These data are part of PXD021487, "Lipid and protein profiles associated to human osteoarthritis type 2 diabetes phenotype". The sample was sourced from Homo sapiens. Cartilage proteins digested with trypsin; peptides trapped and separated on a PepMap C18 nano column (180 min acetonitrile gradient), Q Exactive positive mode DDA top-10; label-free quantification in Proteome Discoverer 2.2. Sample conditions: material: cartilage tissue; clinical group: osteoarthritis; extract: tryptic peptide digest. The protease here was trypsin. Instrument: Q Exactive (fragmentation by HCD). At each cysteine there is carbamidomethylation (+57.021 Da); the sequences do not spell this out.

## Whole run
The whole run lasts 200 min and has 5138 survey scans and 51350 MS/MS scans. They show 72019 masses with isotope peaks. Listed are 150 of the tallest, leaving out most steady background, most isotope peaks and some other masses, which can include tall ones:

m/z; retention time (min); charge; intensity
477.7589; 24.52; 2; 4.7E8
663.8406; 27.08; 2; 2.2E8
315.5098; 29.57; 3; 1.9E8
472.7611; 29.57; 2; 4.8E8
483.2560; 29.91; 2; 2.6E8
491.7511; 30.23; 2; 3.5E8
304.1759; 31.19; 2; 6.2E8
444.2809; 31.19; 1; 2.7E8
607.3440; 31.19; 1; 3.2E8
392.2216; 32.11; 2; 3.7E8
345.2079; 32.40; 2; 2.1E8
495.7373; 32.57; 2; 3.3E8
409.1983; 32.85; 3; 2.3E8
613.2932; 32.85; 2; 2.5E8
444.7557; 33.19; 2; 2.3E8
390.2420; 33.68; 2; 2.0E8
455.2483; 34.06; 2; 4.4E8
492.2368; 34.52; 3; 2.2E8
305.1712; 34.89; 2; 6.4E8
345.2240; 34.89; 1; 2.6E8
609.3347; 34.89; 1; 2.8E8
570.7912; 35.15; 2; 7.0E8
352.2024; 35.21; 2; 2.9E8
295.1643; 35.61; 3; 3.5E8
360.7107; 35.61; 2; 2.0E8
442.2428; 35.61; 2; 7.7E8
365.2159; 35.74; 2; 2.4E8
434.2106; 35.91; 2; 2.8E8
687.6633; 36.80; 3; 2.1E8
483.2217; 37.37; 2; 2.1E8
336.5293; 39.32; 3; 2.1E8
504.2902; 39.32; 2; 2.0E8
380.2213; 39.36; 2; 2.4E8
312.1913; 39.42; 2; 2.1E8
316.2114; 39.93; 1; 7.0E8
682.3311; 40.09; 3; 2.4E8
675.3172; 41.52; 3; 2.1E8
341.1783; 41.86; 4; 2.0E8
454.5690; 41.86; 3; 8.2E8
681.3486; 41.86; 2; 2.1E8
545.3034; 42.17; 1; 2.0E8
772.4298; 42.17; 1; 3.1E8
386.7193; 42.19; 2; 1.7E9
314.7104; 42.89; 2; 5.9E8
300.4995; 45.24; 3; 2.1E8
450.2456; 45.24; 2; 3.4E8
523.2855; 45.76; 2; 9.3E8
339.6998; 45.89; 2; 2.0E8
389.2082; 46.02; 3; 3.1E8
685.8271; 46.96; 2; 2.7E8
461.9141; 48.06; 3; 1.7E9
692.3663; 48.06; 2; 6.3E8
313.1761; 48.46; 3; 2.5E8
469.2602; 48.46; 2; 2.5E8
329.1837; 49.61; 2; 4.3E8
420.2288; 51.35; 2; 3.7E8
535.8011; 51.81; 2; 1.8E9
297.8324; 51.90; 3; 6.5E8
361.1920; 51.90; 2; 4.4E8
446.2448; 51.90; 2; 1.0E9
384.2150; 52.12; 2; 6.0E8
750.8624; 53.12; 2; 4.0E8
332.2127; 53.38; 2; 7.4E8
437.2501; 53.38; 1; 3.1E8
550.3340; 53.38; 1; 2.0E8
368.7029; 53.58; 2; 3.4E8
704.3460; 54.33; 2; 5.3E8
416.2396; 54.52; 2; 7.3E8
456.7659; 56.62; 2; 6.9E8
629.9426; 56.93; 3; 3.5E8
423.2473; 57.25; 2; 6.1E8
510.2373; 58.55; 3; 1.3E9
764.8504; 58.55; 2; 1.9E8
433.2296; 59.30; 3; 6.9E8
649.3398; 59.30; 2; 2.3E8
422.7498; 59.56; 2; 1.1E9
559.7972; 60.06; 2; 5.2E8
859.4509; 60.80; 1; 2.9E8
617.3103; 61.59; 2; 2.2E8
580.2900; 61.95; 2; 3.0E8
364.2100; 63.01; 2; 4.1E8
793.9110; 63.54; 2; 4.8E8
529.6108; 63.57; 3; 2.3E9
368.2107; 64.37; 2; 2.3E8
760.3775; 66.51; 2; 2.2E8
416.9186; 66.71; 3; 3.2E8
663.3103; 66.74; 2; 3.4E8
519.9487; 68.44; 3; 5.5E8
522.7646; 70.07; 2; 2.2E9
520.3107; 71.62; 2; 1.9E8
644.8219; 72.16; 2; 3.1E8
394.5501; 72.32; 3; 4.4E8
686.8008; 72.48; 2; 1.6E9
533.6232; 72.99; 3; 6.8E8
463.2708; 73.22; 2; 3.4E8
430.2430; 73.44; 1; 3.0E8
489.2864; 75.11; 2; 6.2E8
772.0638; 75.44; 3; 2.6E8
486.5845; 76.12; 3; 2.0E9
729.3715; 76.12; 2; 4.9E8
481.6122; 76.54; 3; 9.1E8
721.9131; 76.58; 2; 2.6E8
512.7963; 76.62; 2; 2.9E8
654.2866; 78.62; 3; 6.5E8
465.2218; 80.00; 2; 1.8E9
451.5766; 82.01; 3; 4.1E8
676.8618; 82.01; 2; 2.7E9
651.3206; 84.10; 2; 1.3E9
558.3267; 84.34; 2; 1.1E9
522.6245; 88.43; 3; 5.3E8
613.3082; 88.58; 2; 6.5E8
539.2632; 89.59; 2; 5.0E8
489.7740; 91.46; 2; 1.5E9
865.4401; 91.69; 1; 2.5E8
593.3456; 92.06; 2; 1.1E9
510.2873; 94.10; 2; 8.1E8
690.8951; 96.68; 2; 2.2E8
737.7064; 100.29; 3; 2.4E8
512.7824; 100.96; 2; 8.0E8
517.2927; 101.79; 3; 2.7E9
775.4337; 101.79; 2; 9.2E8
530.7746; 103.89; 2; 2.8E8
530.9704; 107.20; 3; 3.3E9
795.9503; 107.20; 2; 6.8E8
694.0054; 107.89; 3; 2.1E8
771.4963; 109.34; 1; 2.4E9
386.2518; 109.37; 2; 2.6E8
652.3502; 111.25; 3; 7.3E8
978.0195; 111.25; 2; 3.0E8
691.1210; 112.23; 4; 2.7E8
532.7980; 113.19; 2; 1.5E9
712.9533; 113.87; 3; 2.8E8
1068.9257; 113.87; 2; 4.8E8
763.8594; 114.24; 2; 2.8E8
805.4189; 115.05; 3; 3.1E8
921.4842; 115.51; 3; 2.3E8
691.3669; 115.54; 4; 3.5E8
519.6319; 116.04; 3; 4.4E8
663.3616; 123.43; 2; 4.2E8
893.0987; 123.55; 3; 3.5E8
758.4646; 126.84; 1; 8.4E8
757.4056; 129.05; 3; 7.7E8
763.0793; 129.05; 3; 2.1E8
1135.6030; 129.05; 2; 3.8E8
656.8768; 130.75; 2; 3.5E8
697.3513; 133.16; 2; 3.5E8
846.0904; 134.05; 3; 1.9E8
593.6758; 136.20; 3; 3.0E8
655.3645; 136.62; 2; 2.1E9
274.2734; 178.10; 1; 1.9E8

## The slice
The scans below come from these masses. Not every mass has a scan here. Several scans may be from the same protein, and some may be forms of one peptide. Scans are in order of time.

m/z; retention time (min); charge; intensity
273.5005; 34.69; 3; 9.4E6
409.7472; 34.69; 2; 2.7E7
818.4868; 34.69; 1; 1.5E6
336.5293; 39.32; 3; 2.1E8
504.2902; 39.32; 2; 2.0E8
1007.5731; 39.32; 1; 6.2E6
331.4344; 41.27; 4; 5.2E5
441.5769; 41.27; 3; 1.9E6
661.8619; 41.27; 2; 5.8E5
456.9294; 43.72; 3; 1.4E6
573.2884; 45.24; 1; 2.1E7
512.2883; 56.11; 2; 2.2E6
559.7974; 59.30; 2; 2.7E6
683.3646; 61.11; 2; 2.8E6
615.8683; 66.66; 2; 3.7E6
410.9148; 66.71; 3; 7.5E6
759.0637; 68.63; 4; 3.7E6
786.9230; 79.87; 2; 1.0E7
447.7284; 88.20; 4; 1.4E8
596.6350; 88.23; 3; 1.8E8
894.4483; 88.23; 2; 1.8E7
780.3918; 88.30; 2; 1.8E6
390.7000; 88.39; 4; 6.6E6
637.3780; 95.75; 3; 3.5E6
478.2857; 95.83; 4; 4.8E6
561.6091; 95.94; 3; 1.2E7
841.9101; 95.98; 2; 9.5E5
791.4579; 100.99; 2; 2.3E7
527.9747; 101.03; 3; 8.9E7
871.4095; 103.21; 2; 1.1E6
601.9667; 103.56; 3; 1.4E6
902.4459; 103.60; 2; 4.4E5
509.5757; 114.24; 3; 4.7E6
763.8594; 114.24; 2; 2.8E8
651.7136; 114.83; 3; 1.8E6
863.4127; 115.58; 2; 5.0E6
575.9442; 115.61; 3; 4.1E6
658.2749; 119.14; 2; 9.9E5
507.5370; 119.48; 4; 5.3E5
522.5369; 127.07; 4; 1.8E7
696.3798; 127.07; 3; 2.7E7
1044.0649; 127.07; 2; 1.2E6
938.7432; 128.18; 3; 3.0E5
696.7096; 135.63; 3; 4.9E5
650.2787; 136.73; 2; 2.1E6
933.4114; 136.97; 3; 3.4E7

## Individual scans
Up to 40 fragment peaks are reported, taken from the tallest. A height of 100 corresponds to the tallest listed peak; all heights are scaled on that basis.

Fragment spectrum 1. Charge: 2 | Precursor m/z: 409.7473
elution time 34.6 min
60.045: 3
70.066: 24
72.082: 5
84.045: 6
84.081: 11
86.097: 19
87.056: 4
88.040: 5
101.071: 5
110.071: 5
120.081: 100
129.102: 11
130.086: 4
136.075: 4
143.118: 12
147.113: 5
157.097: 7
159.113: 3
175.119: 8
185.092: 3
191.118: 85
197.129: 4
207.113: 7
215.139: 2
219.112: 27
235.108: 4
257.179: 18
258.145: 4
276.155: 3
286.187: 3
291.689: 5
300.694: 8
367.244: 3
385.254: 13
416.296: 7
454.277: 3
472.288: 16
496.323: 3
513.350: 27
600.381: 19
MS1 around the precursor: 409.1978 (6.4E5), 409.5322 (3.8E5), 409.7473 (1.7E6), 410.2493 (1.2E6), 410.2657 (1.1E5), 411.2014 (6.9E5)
Peak annotations: y1+ at 147.113; y3+ at 416.296; y4+ at 513.350; y4++ at 257.179; y5+ at 600.381; y5++ at 300.694; b2+ at 219.112; y1-H2O+ at 129.102; y1-NH3+ at 130.086; y2-NH3+ at 286.187; y4-NH3+ at 496.323; y5-H2O++ at 291.689; a2+ at 191.118; int. SP-CO at 157.097; int. SP at 185.092; int. FS-CO at 207.113; int. FS at 235.108; int. PLR at 367.244; int. SPLR at 454.277; Imm-S at 60.045; Imm-P at 70.066; Imm-K-NH3 at 84.081; Imm-L/I at 86.097; Imm-F at 120.081
Peptide: AFSPLRK (prob. 0.95)
From: Biglycan (BGN, P21810)

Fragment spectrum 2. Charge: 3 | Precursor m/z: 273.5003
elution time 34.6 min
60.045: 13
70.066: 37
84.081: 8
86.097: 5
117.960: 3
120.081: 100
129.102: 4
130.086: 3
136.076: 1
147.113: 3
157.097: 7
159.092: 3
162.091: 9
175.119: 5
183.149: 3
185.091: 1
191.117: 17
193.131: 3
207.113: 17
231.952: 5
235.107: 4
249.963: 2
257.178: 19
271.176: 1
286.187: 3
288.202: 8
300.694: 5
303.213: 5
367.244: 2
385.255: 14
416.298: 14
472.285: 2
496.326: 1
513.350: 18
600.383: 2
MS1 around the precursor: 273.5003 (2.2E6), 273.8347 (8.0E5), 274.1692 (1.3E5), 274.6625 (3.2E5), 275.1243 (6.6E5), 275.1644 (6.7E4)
Same neutral mass as scan 1, at another charge and at about the same time. The peaks in common include scan 1's y1+, y3+, y4+, y4++, y5+ and y5++.
Peak annotations: y1+ at 147.113; y2+ at 303.213; y3+ at 416.298; y4+ at 513.350; y4++ at 257.178; y5+ at 600.383; y5++ at 300.694; y1-H2O+ at 129.102; y1-NH3+ at 130.086; y2-NH3+ at 286.187; y4-NH3+ at 496.326; a2+ at 191.117; int. SP-CO at 157.097; int. SP at 185.091; int. FS-CO at 207.113; int. FS at 235.107; int. PLR at 367.244; Imm-S at 60.045; Imm-P at 70.066; Imm-K-NH3 at 84.081; Imm-L/I at 86.097; Imm-F at 120.081
Peptide: AFSPLRK (prob. 0.99)
From: Biglycan (BGN, P21810)

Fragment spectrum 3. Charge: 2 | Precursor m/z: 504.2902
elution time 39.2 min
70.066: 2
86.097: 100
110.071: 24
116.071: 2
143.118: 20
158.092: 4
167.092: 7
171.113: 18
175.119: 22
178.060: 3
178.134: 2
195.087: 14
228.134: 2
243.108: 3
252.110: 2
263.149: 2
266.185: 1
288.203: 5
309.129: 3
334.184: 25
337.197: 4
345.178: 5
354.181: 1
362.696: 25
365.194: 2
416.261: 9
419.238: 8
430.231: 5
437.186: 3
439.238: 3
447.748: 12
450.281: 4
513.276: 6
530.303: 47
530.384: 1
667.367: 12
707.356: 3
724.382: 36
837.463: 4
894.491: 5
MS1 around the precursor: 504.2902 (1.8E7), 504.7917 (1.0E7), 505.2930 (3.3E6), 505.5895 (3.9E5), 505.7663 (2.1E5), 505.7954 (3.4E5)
Peak annotations: y1+ at 175.119; y2+ at 288.203; y3+ at 416.261; y4+ at 530.303; y5+ at 667.367; y5++ at 334.184; y6+ at 724.382; y6++ at 362.696; y7+ at 837.463; y7++ at 419.238; y8+ at 894.491; y8++ at 447.748; b2+ at 171.113; y1-NH3+ at 158.092; y4-NH3+ at 513.276; y6-NH3+ at 707.356; y6-NH3++ at 354.181; y8-NH3++ at 439.238; b3-H2O+ at 266.185; a2+ at 143.118; int. GH-CO at 167.092; int. GH at 195.087; int. GLG at 228.134; int. NQ at 243.108; int. HN at 252.110; int. GHN at 309.129; int. GLGH at 365.194; int. GHNQ at 437.186; Imm-L/I at 86.097; Imm-H at 110.071
Peptide: LGLGHNQIR (prob. 0.99)
From: Biglycan (BGN, P21810)

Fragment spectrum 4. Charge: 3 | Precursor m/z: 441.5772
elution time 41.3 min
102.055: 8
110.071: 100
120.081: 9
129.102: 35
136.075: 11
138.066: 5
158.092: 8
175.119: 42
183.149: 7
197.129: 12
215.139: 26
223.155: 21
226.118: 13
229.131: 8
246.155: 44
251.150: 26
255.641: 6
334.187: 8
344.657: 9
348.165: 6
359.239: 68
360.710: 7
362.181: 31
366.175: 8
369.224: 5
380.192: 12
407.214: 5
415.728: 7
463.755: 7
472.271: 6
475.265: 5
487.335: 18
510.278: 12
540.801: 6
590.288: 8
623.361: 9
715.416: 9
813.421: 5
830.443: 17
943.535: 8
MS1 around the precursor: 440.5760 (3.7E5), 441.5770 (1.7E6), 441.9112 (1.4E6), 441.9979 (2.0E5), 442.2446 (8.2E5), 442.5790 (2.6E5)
Peak annotations: y1+ at 175.119; y2+ at 246.155; y3+ at 359.239; y4+ at 487.335; y6+ at 715.416; y7+ at 830.443; y7++ at 415.728; y8+ at 943.535; y8++ at 472.271; y9++ at 540.801; b3+ at 380.192; y1-NH3+ at 158.092; y2-NH3+ at 229.131; y7-NH3+ at 813.421; y7-NH3++ at 407.214; y8-NH3++ at 463.755; b3-H2O+ at 362.181; b4-H2O+ at 475.265; b5-H2O+ at 590.288; a1+ at 102.055; a2+ at 215.139; int. LH-CO at 223.155; int. LH at 251.150; int. HLD at 366.175; Imm-H at 110.071
Peptide: ELHLDNNKLAR (prob. 0.99)
From: Biglycan (BGN, P21810)

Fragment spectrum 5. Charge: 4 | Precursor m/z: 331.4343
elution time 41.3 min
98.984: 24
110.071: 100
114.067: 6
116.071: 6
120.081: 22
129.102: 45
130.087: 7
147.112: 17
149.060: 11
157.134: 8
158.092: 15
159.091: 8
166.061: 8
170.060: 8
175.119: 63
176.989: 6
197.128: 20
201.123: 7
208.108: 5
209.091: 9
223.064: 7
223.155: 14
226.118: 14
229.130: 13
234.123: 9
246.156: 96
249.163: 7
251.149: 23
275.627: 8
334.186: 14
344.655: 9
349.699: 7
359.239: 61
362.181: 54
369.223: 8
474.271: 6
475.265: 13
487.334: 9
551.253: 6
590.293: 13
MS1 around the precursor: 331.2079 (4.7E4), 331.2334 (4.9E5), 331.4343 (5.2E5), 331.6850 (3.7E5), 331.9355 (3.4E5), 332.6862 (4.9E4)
The same neutral mass as scan 4, at another charge and at about the same time. The peaks in common include that scan's y1+, y2+, y3+ and y4+.
Peak annotations: y1+ at 175.119; y2+ at 246.156; y3+ at 359.239; y4+ at 487.334; y1-NH3+ at 158.092; y2-NH3+ at 229.130; y6-NH3++ at 349.699; b3-H2O+ at 362.181; b4-H2O+ at 475.265; b5-H2O+ at 590.293; int. LH-CO at 223.155; int. LH at 251.149; Imm-H at 110.071
Peptide: ELHLDNNKLAR (prob. 0.90)
From: Biglycan (BGN, P21810)

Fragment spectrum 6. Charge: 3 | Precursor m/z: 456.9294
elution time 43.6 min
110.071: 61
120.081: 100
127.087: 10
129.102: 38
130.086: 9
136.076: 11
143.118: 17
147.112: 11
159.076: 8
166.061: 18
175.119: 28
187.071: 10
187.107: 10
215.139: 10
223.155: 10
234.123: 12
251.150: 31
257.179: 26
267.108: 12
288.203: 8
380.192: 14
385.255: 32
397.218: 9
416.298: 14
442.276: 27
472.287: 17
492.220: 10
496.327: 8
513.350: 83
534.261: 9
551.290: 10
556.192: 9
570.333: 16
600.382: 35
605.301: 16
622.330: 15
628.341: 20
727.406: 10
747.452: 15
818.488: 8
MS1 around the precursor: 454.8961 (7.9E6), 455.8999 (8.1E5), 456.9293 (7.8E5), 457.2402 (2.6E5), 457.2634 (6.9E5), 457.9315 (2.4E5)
Peak annotations: none
Peptide: no reliable match

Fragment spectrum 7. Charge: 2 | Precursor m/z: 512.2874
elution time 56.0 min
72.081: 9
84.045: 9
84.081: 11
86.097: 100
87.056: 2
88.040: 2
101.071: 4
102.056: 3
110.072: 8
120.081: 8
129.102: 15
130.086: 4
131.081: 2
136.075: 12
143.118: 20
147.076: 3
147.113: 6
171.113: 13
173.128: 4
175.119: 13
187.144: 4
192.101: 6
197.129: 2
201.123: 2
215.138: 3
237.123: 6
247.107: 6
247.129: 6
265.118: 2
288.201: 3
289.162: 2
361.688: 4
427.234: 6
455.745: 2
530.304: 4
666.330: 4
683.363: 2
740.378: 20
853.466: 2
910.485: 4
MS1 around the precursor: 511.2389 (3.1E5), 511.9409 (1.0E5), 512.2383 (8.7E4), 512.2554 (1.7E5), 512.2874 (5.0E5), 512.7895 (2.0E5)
Compared with scan 3, this peptide measures about 15.99 Da heavier. Shared peaks include scan 3's b2+, y1+, y2+ and y4+. Shifted by that mass, divided by the ion's charge: scan 3's y5+ to 683.363, y6+ to 740.378, y7+ to 853.466, y7++ to 427.234, y8+ to 910.485.
Peak annotations: y1+ at 175.119; y2+ at 288.201; y4+ at 530.304; y5+ at 683.363; y6+ at 740.378; y7+ at 853.466; y7++ at 427.234; y8+ at 910.485; y8++ at 455.745; b2+ at 171.113; y5-NH3+ at 666.330; a2+ at 143.118; Imm-Q-NH3 at 84.045; Imm-L/I at 86.097; Imm-N at 87.056; Imm-Q at 101.071; Imm-H at 110.072
Peptide: LGLGH[Oxidation]NQIR (prob. 0.90)
From: Biglycan (BGN, P21810)

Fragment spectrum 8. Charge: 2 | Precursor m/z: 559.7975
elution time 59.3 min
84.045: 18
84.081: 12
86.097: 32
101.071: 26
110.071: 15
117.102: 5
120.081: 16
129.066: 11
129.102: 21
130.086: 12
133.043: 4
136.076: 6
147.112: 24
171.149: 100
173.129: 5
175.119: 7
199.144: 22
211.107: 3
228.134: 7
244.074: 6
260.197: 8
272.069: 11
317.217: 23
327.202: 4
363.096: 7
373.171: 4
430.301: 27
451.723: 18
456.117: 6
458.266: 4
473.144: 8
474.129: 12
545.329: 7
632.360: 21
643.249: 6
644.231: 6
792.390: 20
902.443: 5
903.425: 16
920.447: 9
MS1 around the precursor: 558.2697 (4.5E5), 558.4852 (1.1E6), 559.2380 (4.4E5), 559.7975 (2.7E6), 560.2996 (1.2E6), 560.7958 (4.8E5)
Peak annotations: y1+ at 147.112; y2+ at 260.197; y3+ at 317.217; y4+ at 430.301; y5+ at 545.329; y6+ at 632.360; y7+ at 792.390; y8+ at 920.447; b2+ at 199.144; b3+ at 327.202; y1-H2O+ at 129.102; y1-NH3+ at 130.086; y8-H2O+ at 902.443; y8-NH3+ at 903.425; y8-H2O++ at 451.723; a2+ at 171.149; int. VQ at 228.134; int. CSD at 363.096; int. SDLG at 373.171; Imm-Q-NH3 at 84.045; Imm-K-NH3 at 84.081; Imm-L/I at 86.097; Imm-Q at 101.071; Imm-C(cam) at 133.043
Peptide: VVQCSDLGLK (prob. 0.99)
From: Biglycan (BGN, P21810)

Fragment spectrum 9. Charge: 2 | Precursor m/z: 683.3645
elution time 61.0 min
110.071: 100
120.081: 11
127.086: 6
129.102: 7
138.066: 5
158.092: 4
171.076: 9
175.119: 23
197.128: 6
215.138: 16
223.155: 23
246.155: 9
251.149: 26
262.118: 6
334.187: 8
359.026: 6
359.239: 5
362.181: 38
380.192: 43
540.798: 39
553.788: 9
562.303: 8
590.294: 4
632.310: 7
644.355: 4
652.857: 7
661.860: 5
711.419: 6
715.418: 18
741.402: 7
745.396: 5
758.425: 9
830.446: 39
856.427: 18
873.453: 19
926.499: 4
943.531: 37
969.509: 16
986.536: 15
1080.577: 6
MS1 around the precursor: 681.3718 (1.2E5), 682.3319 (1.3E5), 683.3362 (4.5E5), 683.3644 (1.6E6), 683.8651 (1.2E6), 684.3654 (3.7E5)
Compared with scan 4, this peptide measures about 43.00 Da heavier. Recurring here: scan 4's b3+, y1+, y2+ and y3+. Moved by the same mass, divided by the ion's charge: that scan's y6+ to 758.425, y7+ to 873.453, y8+ to 986.536, y9++ to 562.303.
Peak annotations: y1+ at 175.119; y2+ at 246.155; y3+ at 359.239; y6+ at 758.425; y7+ at 873.453; y8+ at 986.536; y9++ at 562.303; b3+ at 380.192; y1-NH3+ at 158.092; y6-NH3+ at 741.402; y7-NH3+ at 856.427; y8-NH3+ at 969.509; y9-NH3++ at 553.788; b3-H2O+ at 362.181; b5-H2O+ at 590.294; a2+ at 215.138; int. LH-CO at 223.155; int. LH at 251.149; Imm-H at 110.071
Peptide: ELHLDNNK[Carbamyl]LAR (prob. 0.80)
From: Biglycan (BGN, P21810), if the peptide is right

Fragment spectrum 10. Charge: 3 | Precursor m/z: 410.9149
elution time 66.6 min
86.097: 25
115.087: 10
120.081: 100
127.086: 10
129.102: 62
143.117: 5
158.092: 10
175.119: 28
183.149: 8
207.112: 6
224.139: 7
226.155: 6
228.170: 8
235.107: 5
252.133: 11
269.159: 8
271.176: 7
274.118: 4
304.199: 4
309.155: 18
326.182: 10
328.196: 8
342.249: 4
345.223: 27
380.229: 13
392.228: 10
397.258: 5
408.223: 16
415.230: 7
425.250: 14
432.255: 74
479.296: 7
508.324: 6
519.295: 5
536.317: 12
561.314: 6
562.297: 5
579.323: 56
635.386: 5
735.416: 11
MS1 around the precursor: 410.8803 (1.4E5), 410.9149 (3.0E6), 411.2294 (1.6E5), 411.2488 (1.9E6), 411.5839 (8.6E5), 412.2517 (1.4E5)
Peak annotations: y1+ at 175.119; y3+ at 345.223; y4+ at 432.255; y5+ at 579.323; y7+ at 735.416; b2+ at 228.170; y1-NH3+ at 158.092; y2-NH3+ at 271.176; y3-NH3+ at 328.196; y4-NH3+ at 415.230; y5-H2O+ at 561.314; y5-NH3+ at 562.297; b4-NH3+ at 479.296; b5-NH3+ at 536.317; b6-NH3+ at 635.386; int. FS-CO at 207.112; int. FS at 235.107; int. PK[Carbamyl] at 269.159; int. PK[Carbamyl]G at 326.182; int. VPK[Carbamyl]G at 425.250; Imm-L/I at 86.097; Imm-F at 120.081
Peptide: KVPK[Carbamyl]GVFSGLR (prob. 0.90)
From: Biglycan (BGN, P21810)

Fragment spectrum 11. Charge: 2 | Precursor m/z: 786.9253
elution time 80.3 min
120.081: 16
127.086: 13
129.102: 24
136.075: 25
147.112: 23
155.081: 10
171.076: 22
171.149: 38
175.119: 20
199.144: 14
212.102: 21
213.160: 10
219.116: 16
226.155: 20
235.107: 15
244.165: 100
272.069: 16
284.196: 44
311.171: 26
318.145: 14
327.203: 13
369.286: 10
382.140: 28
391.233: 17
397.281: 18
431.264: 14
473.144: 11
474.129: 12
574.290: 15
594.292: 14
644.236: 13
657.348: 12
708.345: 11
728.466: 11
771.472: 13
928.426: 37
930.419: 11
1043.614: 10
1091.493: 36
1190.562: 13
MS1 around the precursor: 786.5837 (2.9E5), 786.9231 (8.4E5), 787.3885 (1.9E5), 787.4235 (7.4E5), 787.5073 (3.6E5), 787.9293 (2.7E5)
Peak annotations: y1+ at 147.112; y2+ at 244.165; y7+ at 771.472; b2+ at 199.144; b3+ at 327.203; y1-H2O+ at 129.102; y2-H2O+ at 226.155; a2+ at 171.149; int. LGL at 284.196
Peptide: VVQCSDLGLK[Carbamyl]SVPK (prob. 0.35)
From: Biglycan (BGN, P21810), if the peptide is right

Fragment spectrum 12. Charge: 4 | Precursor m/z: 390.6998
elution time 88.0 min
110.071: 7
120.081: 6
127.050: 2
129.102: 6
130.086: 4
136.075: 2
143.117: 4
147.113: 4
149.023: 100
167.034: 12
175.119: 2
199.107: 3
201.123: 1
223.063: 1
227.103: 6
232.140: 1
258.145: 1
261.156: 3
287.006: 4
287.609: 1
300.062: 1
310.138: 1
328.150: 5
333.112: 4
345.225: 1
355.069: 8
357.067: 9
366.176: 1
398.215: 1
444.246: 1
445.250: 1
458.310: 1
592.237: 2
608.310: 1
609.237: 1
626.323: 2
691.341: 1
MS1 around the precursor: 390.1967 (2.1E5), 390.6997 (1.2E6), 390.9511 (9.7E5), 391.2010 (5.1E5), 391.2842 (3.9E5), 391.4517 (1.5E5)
Peak annotations: y1+ at 147.113; y2+ at 261.156; y3+ at 398.215; y5+ at 626.323; b2+ at 227.103; b3+ at 328.150; y1-H2O+ at 129.102; y1-NH3+ at 130.086; y5-H2O+ at 608.310; b3-H2O+ at 310.138; a2+ at 199.107; Imm-H at 110.071
Peptide: PETLNELHLDHNK (prob. 0.99)
From: Biglycan (BGN, P21810)

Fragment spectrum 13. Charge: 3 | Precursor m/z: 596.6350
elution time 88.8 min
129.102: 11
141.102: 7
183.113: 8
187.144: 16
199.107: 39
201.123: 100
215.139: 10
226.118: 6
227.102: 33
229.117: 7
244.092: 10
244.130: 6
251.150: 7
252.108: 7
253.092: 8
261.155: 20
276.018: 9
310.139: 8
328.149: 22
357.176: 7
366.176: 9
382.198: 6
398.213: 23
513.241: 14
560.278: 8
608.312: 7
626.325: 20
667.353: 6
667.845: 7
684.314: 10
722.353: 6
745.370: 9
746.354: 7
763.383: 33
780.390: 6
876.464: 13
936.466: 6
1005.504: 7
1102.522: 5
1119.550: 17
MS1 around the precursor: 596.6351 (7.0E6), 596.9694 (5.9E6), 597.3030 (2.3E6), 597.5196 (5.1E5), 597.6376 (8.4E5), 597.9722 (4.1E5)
Relative to scan 12, this peptide measures about 228.11 Da heavier. Shared peaks include that scan's y2+, y3+ and y5+.
Peak annotations: y2+ at 261.155; y3+ at 398.213; y4+ at 513.241; y5+ at 626.325; y6+ at 763.383; y6++ at 382.198; y7+ at 876.464; y8+ at 1005.504; y9+ at 1119.550; y9++ at 560.278; y13++ at 780.390; b2+ at 229.117; y1-H2O+ at 129.102; y2-NH3+ at 244.130; y5-H2O+ at 608.312; y6-H2O+ at 745.370; y6-NH3+ at 746.354; y9-NH3+ at 1102.522; a2+ at 201.123; int. TL-CO at 187.144; int. PE-CO at 199.107; int. TL at 215.139; int. PE at 227.102; int. NE at 244.092; int. LH at 251.150; int. HN at 252.108; int. DH at 253.092; int. PET-H2O at 310.139; int. PET at 328.149; int. LNE at 357.176; int. HLD at 366.176; int. PETLNE at 684.314
Peptide: DLPETLNELHLDHNK (prob. 0.99)
From: Biglycan (BGN, P21810)

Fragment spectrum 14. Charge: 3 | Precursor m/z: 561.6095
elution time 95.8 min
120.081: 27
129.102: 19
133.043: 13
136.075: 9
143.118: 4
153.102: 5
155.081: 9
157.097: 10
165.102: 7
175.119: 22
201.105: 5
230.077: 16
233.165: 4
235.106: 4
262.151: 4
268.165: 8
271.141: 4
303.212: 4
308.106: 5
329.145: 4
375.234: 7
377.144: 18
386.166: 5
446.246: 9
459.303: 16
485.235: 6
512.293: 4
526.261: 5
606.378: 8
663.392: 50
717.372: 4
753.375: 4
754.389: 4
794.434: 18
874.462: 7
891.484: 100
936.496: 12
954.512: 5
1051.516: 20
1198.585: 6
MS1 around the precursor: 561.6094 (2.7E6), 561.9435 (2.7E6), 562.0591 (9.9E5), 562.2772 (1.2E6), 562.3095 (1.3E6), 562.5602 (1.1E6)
Peak annotations: y1+ at 175.119; y2+ at 303.212; y4+ at 459.303; y6+ at 663.392; y7+ at 794.434; y8+ at 891.484; y8++ at 446.246; y9+ at 1051.516; y9++ at 526.261; y10+ at 1198.585; b2+ at 157.097; b5+ at 485.235; y8-NH3+ at 874.462; a2+ at 129.102; int. ND at 230.077; int. GVN at 271.141; int. FC at 308.106; int. VND at 329.145; int. NDF at 377.144; int. GVND at 386.166; Imm-F at 120.081; Imm-C(cam) at 133.043
Peptide: VGVNDFCPMGFGVKR (prob. 0.99)
From: Biglycan (BGN, P21810)

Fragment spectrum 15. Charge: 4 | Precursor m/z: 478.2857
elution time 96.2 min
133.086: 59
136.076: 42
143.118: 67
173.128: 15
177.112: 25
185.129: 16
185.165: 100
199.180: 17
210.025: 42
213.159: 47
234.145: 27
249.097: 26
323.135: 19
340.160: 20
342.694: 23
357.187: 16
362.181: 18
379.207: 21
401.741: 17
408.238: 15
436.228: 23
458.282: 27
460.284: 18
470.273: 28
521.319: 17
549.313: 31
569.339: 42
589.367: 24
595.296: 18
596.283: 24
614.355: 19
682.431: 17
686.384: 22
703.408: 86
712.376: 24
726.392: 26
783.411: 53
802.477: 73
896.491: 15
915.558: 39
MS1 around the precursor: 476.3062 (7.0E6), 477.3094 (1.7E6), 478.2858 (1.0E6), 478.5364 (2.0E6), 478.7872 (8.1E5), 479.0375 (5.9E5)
Peak annotations: y2+ at 234.145; y5+ at 589.367; y6+ at 703.408; y7+ at 802.477; y7++ at 401.741; y8+ at 915.558; y8++ at 458.282; b4+ at 436.228; b5+ at 549.313; b6+ at 712.376; b7+ at 783.411; b8+ at 896.491; y6-NH3+ at 686.384; a2+ at 143.118; a5+ at 521.319; int. AL at 185.129; int. LV-CO at 185.165; int. LV at 213.159; int. NNK at 357.187; int. LQH at 379.207; int. NNKI at 470.273; Imm-Y at 136.076
Peptide: GLQHLYALVLVNNKISK (prob. 0.99)
From: Biglycan (BGN, P21810)

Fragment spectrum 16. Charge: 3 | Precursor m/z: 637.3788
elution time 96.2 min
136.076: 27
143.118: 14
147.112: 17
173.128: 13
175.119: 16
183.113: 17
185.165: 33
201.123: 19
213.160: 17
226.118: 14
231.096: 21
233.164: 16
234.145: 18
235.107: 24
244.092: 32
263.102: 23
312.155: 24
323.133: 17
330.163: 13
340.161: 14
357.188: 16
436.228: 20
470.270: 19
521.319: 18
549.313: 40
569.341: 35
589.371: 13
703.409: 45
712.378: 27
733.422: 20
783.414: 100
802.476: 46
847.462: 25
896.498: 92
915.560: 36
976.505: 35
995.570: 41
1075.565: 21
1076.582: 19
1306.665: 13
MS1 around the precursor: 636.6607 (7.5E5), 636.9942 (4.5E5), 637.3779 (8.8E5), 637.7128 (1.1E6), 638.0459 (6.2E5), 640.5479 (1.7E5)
The same neutral mass as scan 15, at another charge and at about the same time. Shared peaks include that scan's b6+, b7+, b8+, y2+, y5+, y6+, y7+ and y8+.
Peak annotations: y1+ at 147.112; y2+ at 234.145; y5+ at 589.371; y6+ at 703.409; y7+ at 802.476; y8+ at 915.560; b4+ at 436.228; b5+ at 549.313; b6+ at 712.378; b7+ at 783.414; b8+ at 896.498; b9+ at 995.570; a2+ at 143.118; a5+ at 521.319; int. IS-CO at 173.128; int. IS-H2O at 183.113; int. LV-CO at 185.165; int. IS at 201.123; int. LV at 213.160; int. YA at 235.107; int. NNK at 357.188; int. NNKI at 470.270; Imm-Y at 136.076
Peptide: GLQHLYALVLVNNKISK (prob. 0.99)
From: Biglycan (BGN, P21810)

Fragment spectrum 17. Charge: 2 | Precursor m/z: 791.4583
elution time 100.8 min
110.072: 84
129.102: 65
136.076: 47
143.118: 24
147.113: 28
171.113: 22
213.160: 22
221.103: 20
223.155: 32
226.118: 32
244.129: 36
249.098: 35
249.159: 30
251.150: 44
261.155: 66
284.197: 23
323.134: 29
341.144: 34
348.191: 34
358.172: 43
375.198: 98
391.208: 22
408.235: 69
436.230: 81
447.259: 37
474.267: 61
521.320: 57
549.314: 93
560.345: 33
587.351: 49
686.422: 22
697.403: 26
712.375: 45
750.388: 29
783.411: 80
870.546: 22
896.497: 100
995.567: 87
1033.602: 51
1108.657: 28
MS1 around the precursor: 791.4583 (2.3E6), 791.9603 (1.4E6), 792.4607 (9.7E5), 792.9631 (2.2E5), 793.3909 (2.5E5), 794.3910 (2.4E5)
Against scan 15, the neutral mass is about 328.21 Da lighter. Recurring here: scan 15's b4+, b5+, b6+, b7+ and b8+. Shifted by that mass: that scan's y5+ to 261.155 (y2+ here), y6+ to 375.198 (y3+ here), y7+ to 474.267 (y4+ here), y8+ to 587.351 (y5+ here).
Peak annotations: y1+ at 147.113; y2+ at 261.155; y3+ at 375.198; y4+ at 474.267; y5+ at 587.351; y6+ at 686.422; y8+ at 870.546; y9+ at 1033.602; b2+ at 171.113; b4+ at 436.230; b5+ at 549.314; b6+ at 712.375; b7+ at 783.411; b8+ at 896.497; b9+ at 995.567; b10+ at 1108.657; y1-H2O+ at 129.102; y2-NH3+ at 244.129; y3-NH3+ at 358.172; a2+ at 143.118; a4+ at 408.235; a5+ at 521.320; int. LV at 213.160; int. HL-CO at 223.155; int. HL at 251.150; int. ALV at 284.197; int. LYA at 348.191; int. YALV at 447.259; Imm-H at 110.072; Imm-Y at 136.076
Peptide: GLQHLYALVLVNNK (prob. 0.99)
From: Biglycan (BGN, P21810)

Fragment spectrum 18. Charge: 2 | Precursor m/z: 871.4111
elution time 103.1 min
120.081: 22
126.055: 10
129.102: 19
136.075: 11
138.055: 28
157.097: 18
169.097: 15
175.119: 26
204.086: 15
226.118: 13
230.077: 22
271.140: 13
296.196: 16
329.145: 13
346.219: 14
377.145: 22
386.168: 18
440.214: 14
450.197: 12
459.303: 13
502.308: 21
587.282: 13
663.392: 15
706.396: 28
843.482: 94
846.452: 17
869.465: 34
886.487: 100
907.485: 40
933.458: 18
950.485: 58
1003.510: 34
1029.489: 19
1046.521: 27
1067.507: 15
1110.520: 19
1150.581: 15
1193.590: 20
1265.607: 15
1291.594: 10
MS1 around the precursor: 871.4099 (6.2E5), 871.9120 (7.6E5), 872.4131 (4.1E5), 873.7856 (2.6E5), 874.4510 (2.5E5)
Peak annotations: y1+ at 175.119; y2+ at 346.219; y4+ at 502.308; y6+ at 706.396; y8+ at 950.485; y9+ at 1110.520; b2+ at 157.097; y8-NH3+ at 933.458; a2+ at 129.102; int. GVN at 271.140; int. VND at 329.145; int. NDF at 377.145; int. GVND at 386.168; Imm-F at 120.081
Peptide: VGVNDFCP[Oxidation]MGFGVK[Carbamyl]R (prob. 0.50); alternatively VGVNDFCPM[Oxidation]GFGVK[Carbamyl]R (prob. 0.40)
The doubt is over which residue is modified.
From: Biglycan (BGN, P21810)

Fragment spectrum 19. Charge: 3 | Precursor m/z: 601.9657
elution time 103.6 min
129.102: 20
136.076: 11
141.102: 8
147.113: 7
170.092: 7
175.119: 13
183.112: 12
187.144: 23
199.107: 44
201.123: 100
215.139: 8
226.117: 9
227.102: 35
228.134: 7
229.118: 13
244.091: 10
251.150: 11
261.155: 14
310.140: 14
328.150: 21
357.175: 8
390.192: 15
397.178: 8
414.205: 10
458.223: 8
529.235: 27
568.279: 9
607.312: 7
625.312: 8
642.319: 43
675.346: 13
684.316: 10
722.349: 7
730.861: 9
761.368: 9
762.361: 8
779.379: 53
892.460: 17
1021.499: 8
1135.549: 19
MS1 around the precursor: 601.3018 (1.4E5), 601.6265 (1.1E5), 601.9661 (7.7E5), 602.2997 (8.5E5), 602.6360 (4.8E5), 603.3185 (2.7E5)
Compared with scan 13, the neutral mass is about 15.99 Da heavier. The peaks in common include that scan's b2+ and y2+. Shifted by that mass, divided by the ion's charge: scan 13's y3+ to 414.205, y4+ to 529.235, y5+ to 642.319, y6+ to 779.379, y6++ to 390.192.
Peak annotations: y1+ at 147.113; y2+ at 261.155; y3+ at 414.205; y4+ at 529.235; y5+ at 642.319; y6+ at 779.379; y6++ at 390.192; y7+ at 892.460; y8+ at 1021.499; y9+ at 1135.549; y9++ at 568.279; y11++ at 675.346; b2+ at 229.118; y1-H2O+ at 129.102; y3-NH3+ at 397.178; y6-H2O+ at 761.368; y12-H2O++ at 730.861; a2+ at 201.123; int. TL-CO at 187.144; int. PE-CO at 199.107; int. TL at 215.139; int. PE at 227.102; int. LN at 228.134; int. NE at 244.091; int. LH at 251.150; int. PET-H2O at 310.140; int. PET at 328.150; int. LNE at 357.175; int. ETLN at 458.223; int. PETLNE at 684.316
Peptide: DLPETLNELHLDH[Oxidation]NK (prob. 0.90)
From: Biglycan (BGN, P21810)

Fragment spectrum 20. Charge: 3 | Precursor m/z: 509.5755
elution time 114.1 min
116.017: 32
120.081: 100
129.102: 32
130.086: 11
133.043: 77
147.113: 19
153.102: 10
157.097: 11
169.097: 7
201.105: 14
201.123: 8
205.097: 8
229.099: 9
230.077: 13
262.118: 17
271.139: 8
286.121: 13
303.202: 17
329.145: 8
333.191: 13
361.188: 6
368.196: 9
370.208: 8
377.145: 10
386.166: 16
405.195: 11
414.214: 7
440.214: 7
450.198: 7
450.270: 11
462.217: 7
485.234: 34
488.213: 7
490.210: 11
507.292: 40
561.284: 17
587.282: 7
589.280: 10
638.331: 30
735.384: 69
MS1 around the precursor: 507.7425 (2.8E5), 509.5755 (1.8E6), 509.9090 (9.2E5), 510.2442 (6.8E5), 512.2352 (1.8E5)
Compared with scan 14, the neutral mass is about 156.10 Da lighter. Recurring here: that scan's b2+ and b5+. Moved by the same mass: that scan's y2+ to 147.113 (y1+ here), y4+ to 303.202 (y3+ here), y6+ to 507.292 (y5+ here), y7+ to 638.331 (y6+ here), y8+ to 735.384 (y7+ here).
Peak annotations: y1+ at 147.113; y3+ at 303.202; y4+ at 450.270; y5+ at 507.292; y6+ at 638.331; y7+ at 735.384; y7++ at 368.196; b2+ at 157.097; b4+ at 370.208; b5+ at 485.234; y1-NH3+ at 130.086; a2+ at 129.102; int. PM-CO at 201.105; int. GF at 205.097; int. PM at 229.099; int. ND at 230.077; int. GFG at 262.118; int. GVN at 271.139; int. PMG at 286.121; int. VND at 329.145; int. GFGV at 361.188; int. NDF at 377.145; int. GVND at 386.166; int. PMGFG at 490.210; int. PMGFGV at 589.280; Imm-F at 120.081; Imm-C(cam) at 133.043
Peptide: VGVNDFCPMGFGVK (prob. 0.99)
From: Biglycan (BGN, P21810)

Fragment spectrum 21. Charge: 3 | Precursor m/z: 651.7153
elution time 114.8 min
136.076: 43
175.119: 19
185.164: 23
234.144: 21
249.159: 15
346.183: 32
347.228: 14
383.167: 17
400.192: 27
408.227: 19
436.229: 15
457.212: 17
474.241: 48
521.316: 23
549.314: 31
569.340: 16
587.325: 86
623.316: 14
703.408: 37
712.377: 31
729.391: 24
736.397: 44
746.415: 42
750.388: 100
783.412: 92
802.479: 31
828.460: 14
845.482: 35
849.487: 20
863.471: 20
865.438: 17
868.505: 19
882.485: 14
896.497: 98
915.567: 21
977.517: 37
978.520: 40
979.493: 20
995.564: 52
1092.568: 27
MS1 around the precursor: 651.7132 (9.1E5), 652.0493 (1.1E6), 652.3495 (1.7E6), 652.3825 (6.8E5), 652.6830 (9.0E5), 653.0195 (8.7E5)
Against scan 16, this peptide measures about 43.01 Da heavier. The peaks in common include that scan's b4+, b5+, b6+, b7+, b8+, b9+ and y2+. Shifted by that mass: that scan's y6+ to 746.415, y7+ to 845.482.
Peak annotations: y2+ at 234.144; y3+ at 347.228; y6+ at 746.415; y7+ at 845.482; b4+ at 436.229; b5+ at 549.314; b6+ at 712.377; b7+ at 783.412; b8+ at 896.497; b9+ at 995.564; y6-NH3+ at 729.391; y7-NH3+ at 828.460; a5+ at 521.316; a8+ at 868.505; int. NNK[Carbamyl] at 400.192; Imm-Y at 136.076
Peptide: GLQHLYALVLVNNK[Carbamyl]ISK (prob. 0.90)
From: Biglycan (BGN, P21810)

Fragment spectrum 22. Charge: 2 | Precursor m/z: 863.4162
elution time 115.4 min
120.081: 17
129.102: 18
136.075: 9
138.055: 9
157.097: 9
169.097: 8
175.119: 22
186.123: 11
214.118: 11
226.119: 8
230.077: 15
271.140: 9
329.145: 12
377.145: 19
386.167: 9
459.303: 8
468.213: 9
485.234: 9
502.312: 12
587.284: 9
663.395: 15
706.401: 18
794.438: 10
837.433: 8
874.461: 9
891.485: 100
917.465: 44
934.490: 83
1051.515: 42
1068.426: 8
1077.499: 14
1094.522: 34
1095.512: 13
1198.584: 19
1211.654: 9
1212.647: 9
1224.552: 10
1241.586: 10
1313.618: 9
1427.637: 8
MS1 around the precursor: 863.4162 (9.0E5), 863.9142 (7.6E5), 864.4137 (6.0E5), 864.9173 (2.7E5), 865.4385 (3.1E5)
Relative to scan 14, the neutral mass is about 43.01 Da heavier. The peaks in common include that scan's b2+, b5+ and y1+. Shifted by that mass: scan 14's y4+ to 502.312, y6+ to 706.401, y7+ to 837.433, y8+ to 934.490, y9+ to 1094.522.
Peak annotations: y1+ at 175.119; y4+ at 502.312; y6+ at 706.401; y7+ at 837.433; y8+ at 934.490; y9+ at 1094.522; y10+ at 1241.586; b2+ at 157.097; b5+ at 485.234; y8-NH3+ at 917.465; y9-NH3+ at 1077.499; b5-NH3+ at 468.213; a2+ at 129.102; int. VN-CO at 186.123; int. VN at 214.118; int. ND at 230.077; int. GVN at 271.140; int. VND at 329.145; int. NDF at 377.145; int. GVND at 386.167; Imm-F at 120.081
Peptide: VGVNDFCPMGFGVK[Carbamyl]R (prob. 0.80)
From: Biglycan (BGN, P21810), if the peptide is right

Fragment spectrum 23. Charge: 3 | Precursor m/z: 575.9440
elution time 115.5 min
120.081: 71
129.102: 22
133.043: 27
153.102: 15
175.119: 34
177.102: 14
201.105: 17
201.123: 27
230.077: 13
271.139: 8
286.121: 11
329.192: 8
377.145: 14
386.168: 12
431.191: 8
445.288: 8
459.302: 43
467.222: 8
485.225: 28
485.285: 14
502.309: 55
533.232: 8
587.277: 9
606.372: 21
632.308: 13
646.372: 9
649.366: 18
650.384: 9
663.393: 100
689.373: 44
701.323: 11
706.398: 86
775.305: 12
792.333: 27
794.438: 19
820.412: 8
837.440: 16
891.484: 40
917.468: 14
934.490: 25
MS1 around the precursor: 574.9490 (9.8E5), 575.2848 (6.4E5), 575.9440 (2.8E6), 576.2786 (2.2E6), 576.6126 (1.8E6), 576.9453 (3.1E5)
Relative to scan 14, this peptide measures about 43.00 Da heavier. Recurring here: scan 14's y1+. Moved by the same mass: that scan's y4+ to 502.309, y6+ to 706.398, y7+ to 837.440, y8+ to 934.490.
Peak annotations: y1+ at 175.119; y3+ at 445.288; y4+ at 502.309; y6+ at 706.398; y7+ at 837.440; y8+ at 934.490; b6+ at 632.308; b7+ at 792.333; y2-NH3+ at 329.192; y4-NH3+ at 485.285; y6-NH3+ at 689.373; y7-NH3+ at 820.412; y8-NH3+ at 917.468; b5-H2O+ at 467.222; b7-NH3+ at 775.305; a2+ at 129.102; int. ND at 230.077; int. GVN at 271.139; int. PMG at 286.121; int. NDF at 377.145; int. GVND at 386.168; Imm-F at 120.081; Imm-C(cam) at 133.043
Peptide: VGVNDFCPMGFGVK[Carbamyl]R (prob. 0.90)
From: Biglycan (BGN, P21810)

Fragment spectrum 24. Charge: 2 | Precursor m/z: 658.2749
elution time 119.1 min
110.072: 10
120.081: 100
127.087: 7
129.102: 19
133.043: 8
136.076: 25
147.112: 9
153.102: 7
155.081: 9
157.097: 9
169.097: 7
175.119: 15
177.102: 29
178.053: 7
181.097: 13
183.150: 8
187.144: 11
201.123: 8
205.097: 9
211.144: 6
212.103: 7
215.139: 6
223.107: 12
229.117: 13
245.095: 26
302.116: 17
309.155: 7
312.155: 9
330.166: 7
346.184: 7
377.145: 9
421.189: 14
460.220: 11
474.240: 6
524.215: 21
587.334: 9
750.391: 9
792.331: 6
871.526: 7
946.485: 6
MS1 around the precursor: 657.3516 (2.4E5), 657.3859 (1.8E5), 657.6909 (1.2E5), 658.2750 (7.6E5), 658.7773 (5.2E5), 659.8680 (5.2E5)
Peak annotations: y2+ at 223.107; y5+ at 524.215; b2+ at 157.097; b7+ at 792.331; y2-H2O+ at 205.097; y5-CH4SO+ at 460.220; a2+ at 129.102; int. PM[Oxidation]G at 302.116; int. NDF at 377.145; Imm-F at 120.081; Imm-C(cam) at 133.043
Peptide: VGVNDFCPM[Oxidation]GFG (prob. 0.35); alternatively VGVNDFCP[Oxidation]MGFG (prob. 0.20)
The doubt is over which residue is modified.
From: Biglycan (BGN, P21810), if the peptide is right

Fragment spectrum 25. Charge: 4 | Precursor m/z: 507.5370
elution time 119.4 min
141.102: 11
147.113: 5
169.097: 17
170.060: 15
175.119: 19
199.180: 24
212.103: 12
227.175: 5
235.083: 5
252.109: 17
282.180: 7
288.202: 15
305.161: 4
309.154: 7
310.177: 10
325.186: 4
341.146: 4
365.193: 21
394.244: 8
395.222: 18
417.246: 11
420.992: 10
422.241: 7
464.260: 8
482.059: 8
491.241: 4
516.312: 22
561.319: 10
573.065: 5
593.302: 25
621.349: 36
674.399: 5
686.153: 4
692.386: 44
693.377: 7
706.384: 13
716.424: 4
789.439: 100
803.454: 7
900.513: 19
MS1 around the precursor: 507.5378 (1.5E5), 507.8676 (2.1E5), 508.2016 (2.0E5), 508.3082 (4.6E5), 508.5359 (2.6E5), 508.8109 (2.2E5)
Peak annotations: y1+ at 175.119; y2+ at 288.202; y3+ at 417.246; y4+ at 516.312; y6+ at 716.424; y8+ at 900.513; b2+ at 252.109; b3+ at 365.193; b4+ at 464.260; b5+ at 593.302; b6+ at 706.384; b2-NH3+ at 235.083; int. PPN at 309.154; int. PNL at 325.186; int. IPPN at 422.241
Peptide: NHLVEIPPNLPSSLVELR (prob. 0.99)
From: Biglycan (BGN, P21810)

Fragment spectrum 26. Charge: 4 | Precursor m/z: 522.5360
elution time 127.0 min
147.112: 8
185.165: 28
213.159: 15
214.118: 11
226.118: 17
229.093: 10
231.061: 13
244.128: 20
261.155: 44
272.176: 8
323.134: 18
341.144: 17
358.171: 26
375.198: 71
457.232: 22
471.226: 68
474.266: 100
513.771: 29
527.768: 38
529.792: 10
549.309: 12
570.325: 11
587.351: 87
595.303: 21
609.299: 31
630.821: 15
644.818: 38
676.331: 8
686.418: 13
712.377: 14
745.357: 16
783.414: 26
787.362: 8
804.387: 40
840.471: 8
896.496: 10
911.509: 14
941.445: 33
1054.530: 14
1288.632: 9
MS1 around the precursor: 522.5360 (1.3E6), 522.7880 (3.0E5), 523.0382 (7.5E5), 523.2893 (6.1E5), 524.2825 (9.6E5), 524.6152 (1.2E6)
Against scan 17, the neutral mass is about 505.21 Da heavier. Recurring here: scan 17's y1+, y2+, y3+, y4+, y5+ and y6+. Moved by the same mass: that scan's b2+ to 676.331 (b6+ here), b4+ to 941.445 (b8+ here), b5+ to 1054.530 (b9+ here), b7+ to 1288.632 (b11+ here).
Peak annotations: y1+ at 147.112; y2+ at 261.155; y3+ at 375.198; y4+ at 474.266; y5+ at 587.351; y6+ at 686.418; b2+ at 231.061; b6+ at 676.331; b7+ at 804.387; b8+ at 941.445; b8++ at 471.226; b9+ at 1054.530; b9++ at 527.768; b10++ at 609.299; b11+ at 1288.632; b11++ at 644.818; y2-NH3+ at 244.128; y3-NH3+ at 358.171; y5-NH3+ at 570.325; b7-NH3+ at 787.362; int. LV-CO at 185.165; int. LV at 213.159; int. VN at 214.118; int. NN at 229.093
Peptide: DDFKGLQHLYALVLVNNK (prob. 0.99)
From: Biglycan (BGN, P21810)

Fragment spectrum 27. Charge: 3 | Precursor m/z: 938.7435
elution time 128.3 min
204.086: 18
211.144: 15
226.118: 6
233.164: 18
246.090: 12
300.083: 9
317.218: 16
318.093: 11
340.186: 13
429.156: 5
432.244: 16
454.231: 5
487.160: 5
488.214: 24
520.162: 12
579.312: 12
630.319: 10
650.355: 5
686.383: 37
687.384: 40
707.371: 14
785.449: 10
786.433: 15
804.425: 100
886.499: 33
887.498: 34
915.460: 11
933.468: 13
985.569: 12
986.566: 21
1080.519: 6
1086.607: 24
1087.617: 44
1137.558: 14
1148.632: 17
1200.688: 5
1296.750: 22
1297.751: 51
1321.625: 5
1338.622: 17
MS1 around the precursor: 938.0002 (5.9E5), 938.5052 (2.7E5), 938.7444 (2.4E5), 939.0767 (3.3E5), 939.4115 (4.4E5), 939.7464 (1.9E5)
Peak annotations: y3+ at 317.218; y4+ at 432.244; y5+ at 579.312; y6+ at 650.355; y7+ at 707.371; y8+ at 804.425; y9+ at 933.468; y11+ at 1137.558; y13+ at 1338.622; b2+ at 246.090; b4+ at 520.162; y9-H2O+ at 915.460; int. PGA at 226.118; int. PLE at 340.186; int. NPLE at 454.231; int. PGAFD at 488.214
Peptide: NMNCIEM[Oxidation]GGNPLENSGFEPGAFDGLK (prob. 0.90)
From: Biglycan (BGN, P21810)

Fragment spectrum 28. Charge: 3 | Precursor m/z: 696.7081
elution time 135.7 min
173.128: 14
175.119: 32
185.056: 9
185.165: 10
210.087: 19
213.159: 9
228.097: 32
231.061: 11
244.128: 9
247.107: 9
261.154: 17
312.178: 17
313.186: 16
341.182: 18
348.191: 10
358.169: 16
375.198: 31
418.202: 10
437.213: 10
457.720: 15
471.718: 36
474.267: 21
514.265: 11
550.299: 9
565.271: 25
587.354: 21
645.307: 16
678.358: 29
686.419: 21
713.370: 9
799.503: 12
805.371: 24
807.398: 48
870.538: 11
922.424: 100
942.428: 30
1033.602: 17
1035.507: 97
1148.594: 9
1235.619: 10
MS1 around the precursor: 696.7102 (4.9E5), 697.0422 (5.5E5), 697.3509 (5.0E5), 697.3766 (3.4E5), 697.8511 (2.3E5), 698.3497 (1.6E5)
Compared with scan 26, the neutral mass is about 0.99 Da heavier. The peaks in common include that scan's b2+, y2+, y3+, y4+, y5+ and y6+. Moved by the same mass, divided by the ion's charge: that scan's b7+ to 805.371, b8+ to 942.428, b8++ to 471.718, b11++ to 645.307.
Peak annotations: y2+ at 261.154; y3+ at 375.198; y4+ at 474.267; y5+ at 587.354; y6+ at 686.419; y7+ at 799.503; y8+ at 870.538; y9+ at 1033.602; b2+ at 231.061; b7+ at 805.371; b8+ at 942.428; b8++ at 471.718; b11++ at 645.307; y2-NH3+ at 244.128; y3-NH3+ at 358.169; int. LYA at 348.191; int. GLQ[Deamidated]H at 437.213
Peptide: DDFKGLQ[Deamidated]HLYALVLVNNK (prob. 0.95)
From: Biglycan (BGN, P21810)

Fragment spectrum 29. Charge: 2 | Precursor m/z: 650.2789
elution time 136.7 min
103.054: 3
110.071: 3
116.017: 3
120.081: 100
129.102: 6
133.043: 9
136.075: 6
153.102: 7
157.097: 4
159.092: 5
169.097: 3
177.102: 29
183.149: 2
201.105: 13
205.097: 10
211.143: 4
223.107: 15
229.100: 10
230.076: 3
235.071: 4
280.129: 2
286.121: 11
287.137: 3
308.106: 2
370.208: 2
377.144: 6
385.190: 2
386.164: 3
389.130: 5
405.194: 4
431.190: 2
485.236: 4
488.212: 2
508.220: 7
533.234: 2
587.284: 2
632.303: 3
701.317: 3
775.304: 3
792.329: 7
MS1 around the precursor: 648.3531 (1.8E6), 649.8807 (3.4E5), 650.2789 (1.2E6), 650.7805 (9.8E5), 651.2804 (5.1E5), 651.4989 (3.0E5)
Relative to scan 20, the neutral mass is about 227.16 Da lighter. Recurring here: scan 20's b2+, b4+ and b5+. Moved by the same mass: that scan's y4+ to 223.107 (y2+ here), y5+ to 280.129 (y3+ here), y7+ to 508.220 (y5+ here).
Peak annotations: y2+ at 223.107; y3+ at 280.129; y5+ at 508.220; b2+ at 157.097; b4+ at 370.208; b5+ at 485.236; b6+ at 632.303; b7+ at 792.329; y2-H2O+ at 205.097; b7-NH3+ at 775.304; a2+ at 129.102; int. PM-CO at 201.105; int. PM at 229.100; int. ND at 230.076; int. PMG at 286.121; int. FC at 308.106; int. NDF at 377.144; int. GVND at 386.164; int. CPM at 389.130; Imm-F at 120.081; Imm-C(cam) at 133.043
Peptide: VGVNDFCPMGFG (prob. 0.99)
From: Biglycan (BGN, P21810)

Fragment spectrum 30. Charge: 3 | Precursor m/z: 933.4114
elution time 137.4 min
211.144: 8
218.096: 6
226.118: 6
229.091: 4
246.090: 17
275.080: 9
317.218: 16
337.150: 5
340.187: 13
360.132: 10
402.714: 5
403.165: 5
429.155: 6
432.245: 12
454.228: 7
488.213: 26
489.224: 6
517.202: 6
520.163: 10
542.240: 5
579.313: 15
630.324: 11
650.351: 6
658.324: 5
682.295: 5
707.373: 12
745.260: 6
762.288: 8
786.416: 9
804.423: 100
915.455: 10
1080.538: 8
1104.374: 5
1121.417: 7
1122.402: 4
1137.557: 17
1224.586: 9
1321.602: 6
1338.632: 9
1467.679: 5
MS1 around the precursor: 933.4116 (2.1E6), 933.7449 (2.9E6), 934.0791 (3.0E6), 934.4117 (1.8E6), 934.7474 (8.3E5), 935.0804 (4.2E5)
Compared with scan 27, the neutral mass is about 16.00 Da lighter. Shared peaks include scan 27's y3+, y4+, y5+, y6+, y7+, y8+, y11+ and y13+.
Peak annotations: y3+ at 317.218; y4+ at 432.245; y5+ at 579.313; y6+ at 650.351; y7+ at 707.373; y8+ at 804.423; y8++ at 402.714; y10+ at 1080.538; y11+ at 1137.557; y12+ at 1224.586; y13+ at 1338.632; y14+ at 1467.679; b2+ at 246.090; b3+ at 360.132; b4+ at 520.163; b6+ at 762.288; b10+ at 1121.417; y8-H2O+ at 786.416; y9-H2O+ at 915.455; y13-NH3+ at 1321.602; b6-NH3+ at 745.260; a2+ at 218.096; int. PL at 211.144; int. PGA at 226.118; int. GGN at 229.091; int. NC at 275.080; int. PLE at 340.187; int. CIE at 403.165; int. NPLE at 454.228; int. PGAFD at 488.213
Peptide: NMNCIEMGGNPLENSGFEPGAFDGLK (prob. 0.99)
From: Biglycan (BGN, P21810)

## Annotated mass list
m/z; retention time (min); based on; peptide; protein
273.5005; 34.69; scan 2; AFSPLRK; BGN
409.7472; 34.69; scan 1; AFSPLRK; BGN
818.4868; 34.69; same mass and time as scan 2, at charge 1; AFSPLRK; BGN
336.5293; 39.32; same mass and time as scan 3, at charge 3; LGLGHNQIR; BGN
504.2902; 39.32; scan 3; LGLGHNQIR; BGN
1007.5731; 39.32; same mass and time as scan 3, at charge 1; LGLGHNQIR; BGN
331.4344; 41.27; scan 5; ELHLDNNKLAR; BGN
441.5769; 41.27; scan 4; ELHLDNNKLAR; BGN
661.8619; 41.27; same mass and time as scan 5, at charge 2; ELHLDNNKLAR; BGN
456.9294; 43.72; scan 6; unknown; -
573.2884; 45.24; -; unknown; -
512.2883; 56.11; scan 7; LGLGH[Oxidation]NQIR; BGN
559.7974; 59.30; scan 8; VVQCSDLGLK; BGN
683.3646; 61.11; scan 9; ELHLDNNK[Carbamyl]LAR (uncertain); BGN, if the peptide is right
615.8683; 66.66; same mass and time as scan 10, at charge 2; KVPK[Carbamyl]GVFSGLR; BGN
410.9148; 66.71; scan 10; KVPK[Carbamyl]GVFSGLR; BGN
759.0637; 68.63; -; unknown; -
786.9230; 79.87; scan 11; VVQCSDLGLK[Carbamyl]SVPK (only a guess); BGN, if the peptide is right
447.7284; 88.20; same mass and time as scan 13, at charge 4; DLPETLNELHLDHNK; BGN
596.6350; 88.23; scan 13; DLPETLNELHLDHNK; BGN
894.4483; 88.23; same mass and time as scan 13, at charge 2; DLPETLNELHLDHNK; BGN
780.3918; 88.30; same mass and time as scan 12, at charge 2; PETLNELHLDHNK; BGN
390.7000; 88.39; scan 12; PETLNELHLDHNK; BGN
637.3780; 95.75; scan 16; GLQHLYALVLVNNKISK; BGN
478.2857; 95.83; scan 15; GLQHLYALVLVNNKISK; BGN
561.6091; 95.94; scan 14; VGVNDFCPMGFGVKR; BGN
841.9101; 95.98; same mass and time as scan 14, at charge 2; VGVNDFCPMGFGVKR; BGN
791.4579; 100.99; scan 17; GLQHLYALVLVNNK; BGN
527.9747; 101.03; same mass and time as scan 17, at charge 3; GLQHLYALVLVNNK; BGN
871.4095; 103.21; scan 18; VGVNDFCP[Oxidation]MGFGVK[Carbamyl]R (site uncertain); BGN
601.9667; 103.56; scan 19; DLPETLNELHLDH[Oxidation]NK; BGN
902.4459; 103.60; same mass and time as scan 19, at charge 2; DLPETLNELHLDH[Oxidation]NK; BGN
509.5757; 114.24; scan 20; VGVNDFCPMGFGVK; BGN
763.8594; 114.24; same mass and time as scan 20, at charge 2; VGVNDFCPMGFGVK; BGN
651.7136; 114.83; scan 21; GLQHLYALVLVNNK[Carbamyl]ISK; BGN
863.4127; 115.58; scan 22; VGVNDFCPMGFGVK[Carbamyl]R (uncertain); BGN, if the peptide is right
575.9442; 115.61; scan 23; VGVNDFCPMGFGVK[Carbamyl]R; BGN
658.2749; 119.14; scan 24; VGVNDFCPM[Oxidation]GFG (only a guess); BGN, if the peptide is right
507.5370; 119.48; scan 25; NHLVEIPPNLPSSLVELR; BGN
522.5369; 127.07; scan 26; DDFKGLQHLYALVLVNNK; BGN
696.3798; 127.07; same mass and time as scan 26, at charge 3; DDFKGLQHLYALVLVNNK; BGN
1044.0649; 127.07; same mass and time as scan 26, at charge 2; DDFKGLQHLYALVLVNNK; BGN
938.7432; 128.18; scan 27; NMNCIEM[Oxidation]GGNPLENSGFEPGAFDGLK; BGN
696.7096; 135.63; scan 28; DDFKGLQ[Deamidated]HLYALVLVNNK; BGN
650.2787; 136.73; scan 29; VGVNDFCPMGFG; BGN
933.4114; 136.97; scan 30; NMNCIEMGGNPLENSGFEPGAFDGLK; BGN

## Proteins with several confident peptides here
- Scans 1, 2, 3, 4, 5, 7, 8, 10, 12, 13, 14, 15, 16, 17, 18, 19, 20, 21, 23, 25, 26, 27, 28, 29 and 30: 15 peptides of Biglycan (BGN, P21810). These scans cover residues 73-82, 108-128, 133-139, 148-165, 173-209, 226-240, 258-266, 281-291 and 315-329 of its 368 residues. Scans 9, 11, 22 and 24 may belong here too.